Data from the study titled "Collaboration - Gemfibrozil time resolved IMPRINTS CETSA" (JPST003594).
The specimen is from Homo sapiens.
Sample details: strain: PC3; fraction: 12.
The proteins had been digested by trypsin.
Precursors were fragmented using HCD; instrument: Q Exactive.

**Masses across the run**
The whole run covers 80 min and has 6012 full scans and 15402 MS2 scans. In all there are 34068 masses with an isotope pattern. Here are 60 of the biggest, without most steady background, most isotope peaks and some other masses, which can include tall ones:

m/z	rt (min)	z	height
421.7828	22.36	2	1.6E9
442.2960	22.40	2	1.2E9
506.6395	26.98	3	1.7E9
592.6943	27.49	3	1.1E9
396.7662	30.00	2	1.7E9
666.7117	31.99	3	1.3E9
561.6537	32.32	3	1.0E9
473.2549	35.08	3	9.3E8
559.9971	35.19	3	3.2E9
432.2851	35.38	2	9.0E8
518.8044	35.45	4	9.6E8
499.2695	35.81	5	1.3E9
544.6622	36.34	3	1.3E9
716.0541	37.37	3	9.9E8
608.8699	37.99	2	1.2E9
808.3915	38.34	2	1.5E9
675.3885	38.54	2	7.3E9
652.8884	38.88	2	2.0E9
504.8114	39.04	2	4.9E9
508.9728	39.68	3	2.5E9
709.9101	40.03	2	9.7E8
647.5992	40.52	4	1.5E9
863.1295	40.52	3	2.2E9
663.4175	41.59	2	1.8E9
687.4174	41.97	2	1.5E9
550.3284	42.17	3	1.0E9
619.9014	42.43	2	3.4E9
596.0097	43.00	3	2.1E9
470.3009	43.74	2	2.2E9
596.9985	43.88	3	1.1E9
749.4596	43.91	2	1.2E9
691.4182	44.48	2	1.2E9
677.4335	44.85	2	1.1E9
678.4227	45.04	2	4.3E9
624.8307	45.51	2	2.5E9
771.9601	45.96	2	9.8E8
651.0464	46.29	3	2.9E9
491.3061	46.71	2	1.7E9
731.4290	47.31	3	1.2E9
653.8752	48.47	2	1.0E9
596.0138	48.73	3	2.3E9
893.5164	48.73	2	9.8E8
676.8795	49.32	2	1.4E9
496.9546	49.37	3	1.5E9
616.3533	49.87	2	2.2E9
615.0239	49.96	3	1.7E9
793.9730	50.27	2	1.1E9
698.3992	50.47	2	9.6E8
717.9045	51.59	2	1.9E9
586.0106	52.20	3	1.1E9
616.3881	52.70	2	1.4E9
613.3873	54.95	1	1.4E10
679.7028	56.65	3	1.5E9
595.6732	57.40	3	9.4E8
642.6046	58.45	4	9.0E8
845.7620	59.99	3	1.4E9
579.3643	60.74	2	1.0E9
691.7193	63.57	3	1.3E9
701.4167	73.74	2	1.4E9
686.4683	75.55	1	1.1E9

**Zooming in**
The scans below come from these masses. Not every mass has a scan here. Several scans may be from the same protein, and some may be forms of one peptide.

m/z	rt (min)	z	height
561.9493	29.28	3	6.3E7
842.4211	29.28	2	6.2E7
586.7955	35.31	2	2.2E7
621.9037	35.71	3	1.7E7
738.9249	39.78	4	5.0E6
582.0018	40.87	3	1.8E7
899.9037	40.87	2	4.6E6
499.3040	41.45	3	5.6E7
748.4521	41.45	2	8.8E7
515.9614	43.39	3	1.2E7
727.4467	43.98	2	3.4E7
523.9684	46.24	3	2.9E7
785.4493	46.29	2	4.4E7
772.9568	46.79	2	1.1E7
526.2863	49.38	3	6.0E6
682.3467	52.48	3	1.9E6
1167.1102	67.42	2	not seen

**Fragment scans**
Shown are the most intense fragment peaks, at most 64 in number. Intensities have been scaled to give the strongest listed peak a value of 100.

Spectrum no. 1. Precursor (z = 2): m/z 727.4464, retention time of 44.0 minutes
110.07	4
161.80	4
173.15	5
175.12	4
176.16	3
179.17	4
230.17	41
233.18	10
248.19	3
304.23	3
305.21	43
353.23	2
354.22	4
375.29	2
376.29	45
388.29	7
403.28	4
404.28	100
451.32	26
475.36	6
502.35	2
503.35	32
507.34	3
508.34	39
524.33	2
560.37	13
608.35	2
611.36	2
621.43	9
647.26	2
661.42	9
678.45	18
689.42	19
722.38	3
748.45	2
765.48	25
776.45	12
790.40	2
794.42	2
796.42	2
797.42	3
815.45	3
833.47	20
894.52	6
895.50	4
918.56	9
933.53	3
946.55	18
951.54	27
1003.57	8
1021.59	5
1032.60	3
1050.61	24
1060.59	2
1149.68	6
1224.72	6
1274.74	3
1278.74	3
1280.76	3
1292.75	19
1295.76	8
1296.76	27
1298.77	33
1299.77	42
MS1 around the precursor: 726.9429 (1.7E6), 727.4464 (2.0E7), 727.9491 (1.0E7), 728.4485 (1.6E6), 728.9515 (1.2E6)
Fragment matches: 451.32 -> y1; 621.43 -> y3; 765.48 -> y5; 894.52 -> y6; 951.54 -> y7; 1050.61 -> y8; 404.28 -> b1; 503.35 -> b2; 560.37 -> b3; 689.42 -> b4; 833.47 -> b6; 1003.57 -> b8; 748.45 -> y5-NH3; 933.53 -> y7-H2O; 1032.60 -> y8-H2O; 815.45 -> b6-H2O; 376.29 -> a1; 475.36 -> a2; 661.42 -> a4; 305.21 -> tag ion
Peptide matches:
1. (+304.21)-VVGEGSGLK(+304.21) - 0.40
2. (+304.21)-VVEGGSLGK(+304.21) - 0.15
3. (+304.21)-VVEGSGGLK(+304.21) - 0.10
4. (+304.21)-VVEGGSGLK(+304.21) - 0.10
5. something unlisted - 0.25
These differ by one swap of neighbours.

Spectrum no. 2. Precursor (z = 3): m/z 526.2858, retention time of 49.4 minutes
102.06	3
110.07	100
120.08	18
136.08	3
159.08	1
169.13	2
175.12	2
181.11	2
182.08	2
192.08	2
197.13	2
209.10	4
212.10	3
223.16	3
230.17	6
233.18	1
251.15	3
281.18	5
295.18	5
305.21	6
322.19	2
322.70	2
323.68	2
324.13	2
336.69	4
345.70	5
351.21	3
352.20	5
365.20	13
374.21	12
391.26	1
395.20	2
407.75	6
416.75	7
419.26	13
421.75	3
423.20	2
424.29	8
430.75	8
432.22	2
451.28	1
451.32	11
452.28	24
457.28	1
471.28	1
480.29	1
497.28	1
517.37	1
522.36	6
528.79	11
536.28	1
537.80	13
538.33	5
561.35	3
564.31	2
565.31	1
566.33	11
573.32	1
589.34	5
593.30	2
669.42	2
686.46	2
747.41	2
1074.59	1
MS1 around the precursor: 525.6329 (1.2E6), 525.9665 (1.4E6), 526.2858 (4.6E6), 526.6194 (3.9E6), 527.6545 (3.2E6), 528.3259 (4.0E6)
Fragment matches: 182.08 -> y1; 432.22 -> y3; 452.28 -> b1; 589.34 -> b2; 295.18 -> b2²⁺; 345.70 -> b3²⁺; 747.41 -> b4; 374.21 -> b4²⁺; 430.75 -> b5²⁺; 480.29 -> b6²⁺; 1074.59 -> b7; 537.80 -> b7²⁺; 573.32 -> b8²⁺; 336.69 -> b3-H2O²⁺; 365.20 -> b4-H2O²⁺; 421.75 -> b5-H2O²⁺; 471.28 -> b6-H2O²⁺; 528.79 -> b7-H2O²⁺; 564.31 -> b8-H2O²⁺; 424.29 -> a1; 561.35 -> a2; 159.08 -> int(TG); 181.11 -> int(AH-CO); 209.10 -> int(AH); 223.16 -> int(HL-CO); 251.15 -> int(HL); 322.19 -> int(AHL); 324.13 -> int(DAH); 423.20 -> int(VDAH); 110.07 -> imm(H); 120.08 -> imm(F); 136.08 -> imm(Y); 305.21 -> tag ion
Peptide matches:
1. (+304.21)-FHTGLVDAHLY - 0.99

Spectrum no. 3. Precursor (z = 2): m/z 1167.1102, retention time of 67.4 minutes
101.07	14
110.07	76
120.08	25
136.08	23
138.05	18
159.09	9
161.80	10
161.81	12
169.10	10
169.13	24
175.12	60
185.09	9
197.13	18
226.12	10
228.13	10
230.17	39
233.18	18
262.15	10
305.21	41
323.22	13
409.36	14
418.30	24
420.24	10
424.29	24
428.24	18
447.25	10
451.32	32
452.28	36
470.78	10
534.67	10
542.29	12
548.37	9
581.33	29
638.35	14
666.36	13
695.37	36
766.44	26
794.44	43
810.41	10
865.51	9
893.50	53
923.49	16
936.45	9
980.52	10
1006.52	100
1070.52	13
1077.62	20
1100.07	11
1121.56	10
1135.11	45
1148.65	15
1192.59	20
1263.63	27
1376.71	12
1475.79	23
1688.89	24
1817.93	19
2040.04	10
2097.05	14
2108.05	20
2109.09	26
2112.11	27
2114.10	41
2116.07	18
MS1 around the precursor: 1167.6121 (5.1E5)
Fragment matches: 175.12 -> y1; 666.36 -> y6; 810.41 -> y8; 923.49 -> y9; 1070.52 -> y10; 452.28 -> b1; 581.33 -> b2; 638.35 -> b3; 695.37 -> b4; 794.44 -> b5; 893.50 -> b6; 1077.62 -> b8; 1148.65 -> b9; 1006.52 -> y10-CH4SO; 1121.56 -> y11-CH4SO; 1192.59 -> y12-CH4SO; 1263.63 -> y13-CH4SO; 1376.71 -> y14-CH4SO; 1688.89 -> y18-CH4SO; 1817.93 -> y19-CH4SO; 424.29 -> a1; 766.44 -> a5; 865.51 -> a6; 1135.11 -> prec-CH4SO²⁺; 120.08 -> imm(F); 136.08 -> imm(Y); 305.21 -> tag ion
Peptide matches:
1. (+304.21)-FEGGVVIAADM(+15.99)LGSYGSLAR - 0.99

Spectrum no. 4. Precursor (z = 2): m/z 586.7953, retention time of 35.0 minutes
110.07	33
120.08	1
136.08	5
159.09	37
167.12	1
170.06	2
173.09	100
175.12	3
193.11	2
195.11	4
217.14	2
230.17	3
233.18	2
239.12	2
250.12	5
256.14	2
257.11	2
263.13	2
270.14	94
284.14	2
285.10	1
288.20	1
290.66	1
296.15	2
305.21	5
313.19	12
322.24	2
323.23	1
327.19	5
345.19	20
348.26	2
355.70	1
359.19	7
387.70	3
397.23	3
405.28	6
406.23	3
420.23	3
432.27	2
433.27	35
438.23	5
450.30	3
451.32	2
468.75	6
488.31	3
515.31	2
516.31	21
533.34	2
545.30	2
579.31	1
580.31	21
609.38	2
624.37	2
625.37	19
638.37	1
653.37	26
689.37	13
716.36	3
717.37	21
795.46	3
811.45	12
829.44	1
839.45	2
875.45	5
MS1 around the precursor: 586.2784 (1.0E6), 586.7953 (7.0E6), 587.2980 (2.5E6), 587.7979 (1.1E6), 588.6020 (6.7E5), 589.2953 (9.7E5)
Fragment matches: 173.09 -> y2; 270.14 -> y3; 433.27 -> b1; 580.31 -> b2; 717.37 -> b3; 516.31 -> b2-CH4SO; 653.37 -> b3-CH4SO; 839.45 -> b4-CH4SO; 405.28 -> a1; 689.37 -> a3; 167.12 -> int(PP-CO); 195.11 -> int(PP); 256.14 -> int(WP-CO); 257.11 -> int(M(+15.99)H-CO); 284.14 -> int(WP); 285.10 -> int(M(+15.99)H); 110.07 -> imm(H); 159.09 -> imm(W); 305.21 -> tag ion
Peptide matches:
1. (+304.21)-QM(+15.99)HWPPG - 0.90

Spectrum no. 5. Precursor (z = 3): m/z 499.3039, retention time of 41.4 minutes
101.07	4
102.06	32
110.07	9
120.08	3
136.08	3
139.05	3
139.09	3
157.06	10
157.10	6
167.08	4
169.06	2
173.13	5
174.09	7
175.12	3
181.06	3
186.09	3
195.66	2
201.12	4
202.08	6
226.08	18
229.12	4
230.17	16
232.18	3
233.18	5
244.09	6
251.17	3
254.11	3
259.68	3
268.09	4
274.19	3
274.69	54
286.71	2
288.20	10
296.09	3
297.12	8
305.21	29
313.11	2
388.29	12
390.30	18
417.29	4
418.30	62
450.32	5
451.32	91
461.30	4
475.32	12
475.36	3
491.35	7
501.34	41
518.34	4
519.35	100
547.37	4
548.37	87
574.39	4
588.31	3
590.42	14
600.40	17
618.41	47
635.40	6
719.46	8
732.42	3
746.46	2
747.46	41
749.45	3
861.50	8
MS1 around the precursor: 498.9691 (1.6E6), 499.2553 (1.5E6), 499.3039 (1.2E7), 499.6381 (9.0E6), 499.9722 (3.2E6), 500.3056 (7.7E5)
Fragment matches: 451.32 -> y1; 548.37 -> y2; 274.69 -> y2²⁺; 635.40 -> y3; 749.45 -> y4; 418.30 -> b1; 519.35 -> b2; 618.41 -> b3; 747.46 -> b4; 861.50 -> b5; 732.42 -> y4-NH3; 501.34 -> b2-H2O; 600.40 -> b3-H2O; 390.30 -> a1; 491.35 -> a2; 590.42 -> a3; 719.46 -> a4; 173.13 -> int(TV-CO); 174.09 -> int(NS-CO); 201.12 -> int(TV); 202.08 -> int(NS); 226.08 -> int(EN-H2O); 229.12 -> int(VE); 244.09 -> int(EN); 102.06 -> imm(E); 305.21 -> tag ion
Peptide matches:
1. (+304.21)-LTVENSPK(+304.21) - 0.99

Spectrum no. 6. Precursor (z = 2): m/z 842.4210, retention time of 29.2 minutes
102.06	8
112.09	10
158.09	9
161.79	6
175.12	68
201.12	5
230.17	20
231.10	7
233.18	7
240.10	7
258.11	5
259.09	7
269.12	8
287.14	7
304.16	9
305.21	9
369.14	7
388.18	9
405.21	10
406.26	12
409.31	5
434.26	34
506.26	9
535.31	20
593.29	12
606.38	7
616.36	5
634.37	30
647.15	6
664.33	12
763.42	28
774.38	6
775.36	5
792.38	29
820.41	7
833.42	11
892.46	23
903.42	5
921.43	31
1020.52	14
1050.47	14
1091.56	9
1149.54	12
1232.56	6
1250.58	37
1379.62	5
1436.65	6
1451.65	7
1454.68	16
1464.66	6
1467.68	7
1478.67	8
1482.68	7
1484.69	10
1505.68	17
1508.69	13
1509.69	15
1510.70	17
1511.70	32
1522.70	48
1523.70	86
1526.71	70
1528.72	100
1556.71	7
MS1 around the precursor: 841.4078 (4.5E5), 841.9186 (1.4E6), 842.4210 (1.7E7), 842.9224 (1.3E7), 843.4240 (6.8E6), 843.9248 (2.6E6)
Fragment matches: 175.12 -> y1; 304.16 -> y2; 405.21 -> y3; 506.26 -> y4; 593.29 -> y5; 664.33 -> y6; 792.38 -> y7; 921.43 -> y8; 1050.47 -> y9; 1149.54 -> y10; 1250.58 -> y11; 434.26 -> b1; 535.31 -> b2; 634.37 -> b3; 763.42 -> b4; 892.46 -> b5; 1020.52 -> b6; 1091.56 -> b7; 158.09 -> y1-NH3; 287.14 -> y2-NH3; 388.18 -> y3-NH3; 774.38 -> y7-H2O; 775.36 -> y7-NH3; 903.42 -> y8-H2O; 616.36 -> b3-H2O; 406.26 -> a1; 606.38 -> a3; 833.42 -> prec-H2O²⁺; 201.12 -> int(TV); 231.10 -> int(TE); 240.10 -> int(EQ-H2O); 258.11 -> int(EQ); 259.09 -> int(EE); 102.06 -> imm(E); 112.09 -> imm(R-NH3); 305.21 -> tag ion
Peptide matches:
1. (+304.21)-ETVEEQASTTER - 0.99

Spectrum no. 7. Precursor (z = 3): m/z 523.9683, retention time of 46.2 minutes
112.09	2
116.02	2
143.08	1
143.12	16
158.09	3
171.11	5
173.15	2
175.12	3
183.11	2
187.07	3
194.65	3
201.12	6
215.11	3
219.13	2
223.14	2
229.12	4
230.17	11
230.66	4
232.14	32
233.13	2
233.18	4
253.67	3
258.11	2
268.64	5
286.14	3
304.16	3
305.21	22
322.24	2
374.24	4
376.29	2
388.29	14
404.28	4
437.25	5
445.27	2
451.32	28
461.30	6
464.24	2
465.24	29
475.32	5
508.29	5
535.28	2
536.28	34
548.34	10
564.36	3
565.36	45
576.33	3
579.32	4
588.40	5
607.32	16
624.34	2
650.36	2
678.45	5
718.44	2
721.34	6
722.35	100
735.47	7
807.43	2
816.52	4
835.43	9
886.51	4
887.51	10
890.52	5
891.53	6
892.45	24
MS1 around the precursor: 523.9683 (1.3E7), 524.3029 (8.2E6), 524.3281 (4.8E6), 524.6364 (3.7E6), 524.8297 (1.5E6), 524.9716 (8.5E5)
Fragment matches: 451.32 -> y1; 565.36 -> y2; 678.45 -> y3; 735.47 -> y4; 465.24 -> b1; 536.28 -> b2; 607.32 -> b3; 722.35 -> b4; 835.43 -> b5; 892.45 -> b6; 548.34 -> y2-NH3; 718.44 -> y4-NH3; 437.25 -> a1; 508.29 -> a2; 579.32 -> a3; 807.43 -> a5; 143.08 -> int(AA); 143.12 -> int(LG-CO); 171.11 -> int(LG); 187.07 -> int(AD); 201.12 -> int(DL-CO); 229.12 -> int(DL); 258.11 -> int(AAD); 286.14 -> int(DLG); 305.21 -> tag ion
Peptide matches:
1. (+304.21)-C(+57.02)AADLGLNK(+304.21) - 0.99

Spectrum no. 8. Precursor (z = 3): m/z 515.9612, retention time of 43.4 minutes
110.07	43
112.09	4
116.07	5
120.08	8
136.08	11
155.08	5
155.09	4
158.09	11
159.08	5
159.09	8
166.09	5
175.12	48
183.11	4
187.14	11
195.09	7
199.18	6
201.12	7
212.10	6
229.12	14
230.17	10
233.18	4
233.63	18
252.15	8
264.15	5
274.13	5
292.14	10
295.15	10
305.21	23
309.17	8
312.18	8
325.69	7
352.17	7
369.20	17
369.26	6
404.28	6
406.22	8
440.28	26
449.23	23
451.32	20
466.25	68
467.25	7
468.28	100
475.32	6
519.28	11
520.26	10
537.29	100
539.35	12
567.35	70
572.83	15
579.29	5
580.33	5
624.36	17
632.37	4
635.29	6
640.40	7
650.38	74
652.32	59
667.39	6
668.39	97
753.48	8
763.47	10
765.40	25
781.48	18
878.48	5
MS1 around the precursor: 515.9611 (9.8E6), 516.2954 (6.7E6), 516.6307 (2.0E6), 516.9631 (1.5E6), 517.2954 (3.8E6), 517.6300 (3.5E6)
Fragment matches: 175.12 -> y1; 312.18 -> y2; 369.20 -> y3; 466.25 -> y4; 233.63 -> y4²⁺; 537.29 -> y5; 652.32 -> y6; 765.40 -> y7; 878.48 -> y8; 468.28 -> b1; 567.35 -> b2; 668.39 -> b3; 781.48 -> b4; 158.09 -> y1-NH3; 295.15 -> y2-NH3; 352.17 -> y3-NH3; 449.23 -> y4-NH3; 520.26 -> y5-NH3; 635.29 -> y6-NH3; 650.38 -> b3-H2O; 763.47 -> b4-H2O; 440.28 -> a1; 539.35 -> a2; 640.40 -> a3; 753.48 -> a4; 155.08 -> int(PG); 183.11 -> int(VT-H2O); 195.09 -> int(GH); 201.12 -> int(VT); 229.12 -> int(ID); 292.14 -> int(PGH); 110.07 -> imm(H); 112.09 -> imm(R-NH3); 136.08 -> imm(Y); 305.21 -> tag ion
Peptide matches:
1. (+304.21)-YVTIIDAPGHR - 0.99

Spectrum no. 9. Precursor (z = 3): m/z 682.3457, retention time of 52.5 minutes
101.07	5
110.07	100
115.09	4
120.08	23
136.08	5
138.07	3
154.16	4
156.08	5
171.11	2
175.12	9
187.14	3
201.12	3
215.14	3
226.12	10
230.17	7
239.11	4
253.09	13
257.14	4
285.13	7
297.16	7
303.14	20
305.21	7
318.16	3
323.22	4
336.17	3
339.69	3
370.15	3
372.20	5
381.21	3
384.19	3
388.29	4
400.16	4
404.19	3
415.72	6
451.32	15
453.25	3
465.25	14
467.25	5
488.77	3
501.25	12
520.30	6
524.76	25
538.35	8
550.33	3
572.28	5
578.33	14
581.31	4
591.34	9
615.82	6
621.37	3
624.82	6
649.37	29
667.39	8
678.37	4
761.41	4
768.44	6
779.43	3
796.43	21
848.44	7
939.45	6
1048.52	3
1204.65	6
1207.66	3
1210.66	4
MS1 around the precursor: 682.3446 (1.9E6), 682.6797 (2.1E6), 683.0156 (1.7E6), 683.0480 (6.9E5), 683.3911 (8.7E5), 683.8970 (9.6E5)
Fragment matches: 303.14 -> y2; 404.19 -> y3; 501.25 -> y4; 572.28 -> y5; 465.25 -> b1; 578.33 -> b2; 649.37 -> b3; 796.43 -> b4; 467.25 -> b5²⁺; 1048.52 -> b6; 524.76 -> b6²⁺; 581.31 -> b7²⁺; 624.82 -> b8²⁺; 285.13 -> y2-H2O; 615.82 -> b8-H2O²⁺; 550.33 -> a2; 621.37 -> a3; 768.44 -> a4; 201.12 -> int(IS); 226.12 -> int(PQ); 239.11 -> int(TH); 253.09 -> int(HD); 297.16 -> int(PQA); 318.16 -> int(PTH-H2O); 336.17 -> int(PTH); 384.19 -> int(SPQA); 400.16 -> int(FHD); 101.07 -> imm(Q); 110.07 -> imm(H); 120.08 -> imm(F); 305.21 -> tag ion
Peptide matches:
1. (+304.21)-C(+57.02)LAFHDISPQAPTHF - 0.99

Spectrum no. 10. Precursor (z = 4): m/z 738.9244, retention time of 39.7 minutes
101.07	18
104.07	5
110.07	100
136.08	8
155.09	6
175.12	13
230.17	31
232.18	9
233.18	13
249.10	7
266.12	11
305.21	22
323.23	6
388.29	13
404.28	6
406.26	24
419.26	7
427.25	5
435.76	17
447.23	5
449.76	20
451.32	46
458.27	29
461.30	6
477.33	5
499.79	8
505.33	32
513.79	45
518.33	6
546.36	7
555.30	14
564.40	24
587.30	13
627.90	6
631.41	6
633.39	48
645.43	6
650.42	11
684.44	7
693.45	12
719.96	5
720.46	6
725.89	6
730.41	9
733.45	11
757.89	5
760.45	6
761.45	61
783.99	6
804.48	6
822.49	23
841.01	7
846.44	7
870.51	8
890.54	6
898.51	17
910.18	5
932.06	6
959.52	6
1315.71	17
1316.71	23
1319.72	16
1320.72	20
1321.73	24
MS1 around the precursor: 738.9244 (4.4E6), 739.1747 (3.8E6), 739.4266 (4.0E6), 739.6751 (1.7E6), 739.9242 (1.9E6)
Fragment matches: 451.32 -> y1; 564.40 -> y2; 693.45 -> y3; 822.49 -> y4; 627.90 -> y5²⁺; 684.44 -> y6²⁺; 719.96 -> y7²⁺; 783.99 -> y8²⁺; 841.01 -> y9²⁺; 890.54 -> y10²⁺; 406.26 -> b1; 505.33 -> b2; 633.39 -> b3; 761.45 -> b4; 898.51 -> b5; 449.76 -> b5²⁺; 513.79 -> b6²⁺; 587.30 -> b7²⁺; 757.89 -> b10²⁺; 804.48 -> y4-H2O; 477.33 -> a2; 733.45 -> a4; 870.51 -> a5; 266.12 -> int(QH); 101.07 -> imm(Q); 110.07 -> imm(H); 305.21 -> tag ion; 720.46 -> y7²⁺ isotope
Peptide matches:
1. (+304.21)-TVQQHQM(+15.99)VNQALK(+304.21)EEIK(+304.21) - 0.99

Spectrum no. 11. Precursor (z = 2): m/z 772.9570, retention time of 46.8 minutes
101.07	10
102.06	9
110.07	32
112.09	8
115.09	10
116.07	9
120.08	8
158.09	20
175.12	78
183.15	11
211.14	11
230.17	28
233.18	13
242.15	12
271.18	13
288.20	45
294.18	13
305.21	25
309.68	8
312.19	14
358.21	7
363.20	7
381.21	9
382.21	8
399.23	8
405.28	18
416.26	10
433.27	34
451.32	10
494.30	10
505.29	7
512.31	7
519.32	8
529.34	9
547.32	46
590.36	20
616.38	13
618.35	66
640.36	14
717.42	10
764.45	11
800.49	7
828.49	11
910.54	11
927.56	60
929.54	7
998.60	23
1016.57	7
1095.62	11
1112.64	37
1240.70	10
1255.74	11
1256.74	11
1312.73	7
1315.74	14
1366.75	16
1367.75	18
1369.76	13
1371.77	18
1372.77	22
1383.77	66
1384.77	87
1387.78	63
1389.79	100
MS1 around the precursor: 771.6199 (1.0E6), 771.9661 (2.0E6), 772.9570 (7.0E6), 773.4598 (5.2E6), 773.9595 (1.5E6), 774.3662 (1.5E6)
Fragment matches: 175.12 -> y1; 288.20 -> y2; 416.26 -> y3; 529.34 -> y4; 616.38 -> y5; 717.42 -> y6; 927.56 -> y8; 998.60 -> y9; 1112.64 -> y10; 433.27 -> b1; 547.32 -> b2; 618.35 -> b3; 828.49 -> b5; 929.54 -> b6; 1016.57 -> b7; 158.09 -> y1-NH3; 271.18 -> y2-NH3; 910.54 -> y8-NH3; 1095.62 -> y10-NH3; 405.28 -> a1; 519.32 -> a2; 590.36 -> a3; 800.49 -> a5; 764.45 -> prec-NH3²⁺; 183.15 -> int(PL-CO); 211.14 -> int(PL); 242.15 -> int(IQ); 294.18 -> int(PLT-H2O); 312.19 -> int(PLT); 399.23 -> int(PLTS); 512.31 -> int(PLTSI); 640.36 -> int(PLTSIQ); 101.07 -> imm(Q); 112.09 -> imm(R-NH3); 305.21 -> tag ion
Peptide matches:
1. (+304.21)-QNAPLTSIQIR - 0.99

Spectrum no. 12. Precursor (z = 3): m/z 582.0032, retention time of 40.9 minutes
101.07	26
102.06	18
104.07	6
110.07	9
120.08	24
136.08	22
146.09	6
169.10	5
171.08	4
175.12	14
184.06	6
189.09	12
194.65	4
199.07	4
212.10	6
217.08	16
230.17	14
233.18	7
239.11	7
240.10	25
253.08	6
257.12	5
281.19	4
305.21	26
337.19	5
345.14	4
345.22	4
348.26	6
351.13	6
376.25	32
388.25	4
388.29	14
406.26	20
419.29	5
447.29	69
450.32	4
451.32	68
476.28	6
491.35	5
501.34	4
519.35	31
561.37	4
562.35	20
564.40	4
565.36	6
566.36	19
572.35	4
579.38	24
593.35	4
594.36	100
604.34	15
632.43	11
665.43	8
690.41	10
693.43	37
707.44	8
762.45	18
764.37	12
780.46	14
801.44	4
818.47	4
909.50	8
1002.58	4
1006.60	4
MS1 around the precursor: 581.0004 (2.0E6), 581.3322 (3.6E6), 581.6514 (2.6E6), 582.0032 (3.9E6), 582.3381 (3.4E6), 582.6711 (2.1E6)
Fragment matches: 451.32 -> y1; 579.38 -> y2; 707.44 -> y3; 376.25 -> b1; 447.29 -> b2; 594.36 -> b3; 693.43 -> b4; 780.46 -> b5; 909.50 -> b6; 561.37 -> y2-H2O; 562.35 -> y2-NH3; 690.41 -> y3-NH3; 818.47 -> y4-NH3; 762.45 -> b5-H2O; 348.26 -> a1; 419.29 -> a2; 566.36 -> a3; 665.43 -> a4; 189.09 -> int(SE-CO); 199.07 -> int(SE-H2O); 217.08 -> int(SE); 257.12 -> int(QQ); 345.14 -> int(SEQ); 101.07 -> imm(Q); 102.06 -> imm(E); 120.08 -> imm(F); 305.21 -> tag ion
Peptide matches:
1. (+304.21)-AAFVSEQQQK(+304.21) - 0.99

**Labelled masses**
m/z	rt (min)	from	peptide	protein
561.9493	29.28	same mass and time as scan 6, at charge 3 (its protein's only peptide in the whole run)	(+304.21)-ETVEEQASTTER	CUL4B (rests on one peptide)
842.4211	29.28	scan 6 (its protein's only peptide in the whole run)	(+304.21)-ETVEEQASTTER	CUL4B (rests on one peptide)
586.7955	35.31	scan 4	(+304.21)-QM(+15.99)HWPPG	HINT1
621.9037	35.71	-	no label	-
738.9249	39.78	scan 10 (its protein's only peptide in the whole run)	(+304.21)-TVQQHQM(+15.99)VNQALK(+304.21)EEIK(+304.21)	BOLA3 (rests on one peptide)
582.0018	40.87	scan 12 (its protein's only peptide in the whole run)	(+304.21)-AAFVSEQQQK(+304.21)	ITGA3 (rests on one peptide)
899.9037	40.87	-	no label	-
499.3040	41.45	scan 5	(+304.21)-LTVENSPK(+304.21)	DENR
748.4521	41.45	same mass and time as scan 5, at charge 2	(+304.21)-LTVENSPK(+304.21)	DENR
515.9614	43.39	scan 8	(+304.21)-YVTIIDAPGHR	EEF1A1 (or a close relative)
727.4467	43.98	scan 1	(+304.21)-VVGEGSGLK(+304.21) (only a guess)	-
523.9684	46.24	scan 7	(+304.21)-C(+57.02)AADLGLNK(+304.21)	HINT1
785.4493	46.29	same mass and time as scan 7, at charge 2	(+304.21)-C(+57.02)AADLGLNK(+304.21)	HINT1
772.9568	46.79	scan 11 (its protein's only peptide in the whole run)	(+304.21)-QNAPLTSIQIR	NEDD1 (rests on one peptide)
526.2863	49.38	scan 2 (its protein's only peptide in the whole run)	(+304.21)-FHTGLVDAHLY	EIF2B3 (rests on one peptide)
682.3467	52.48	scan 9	(+304.21)-C(+57.02)LAFHDISPQAPTHF	HINT1
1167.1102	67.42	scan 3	(+304.21)-FEGGVVIAADM(+15.99)LGSYGSLAR	PSMB4

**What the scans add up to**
- Scans 4, 7 and 9: 3 peptides of Adenosine 5'-monophosphoramidase HINT1 (HINT1, P49773). These scans cover residues 38-52, 84-92 and 120-126 of its 126 residues.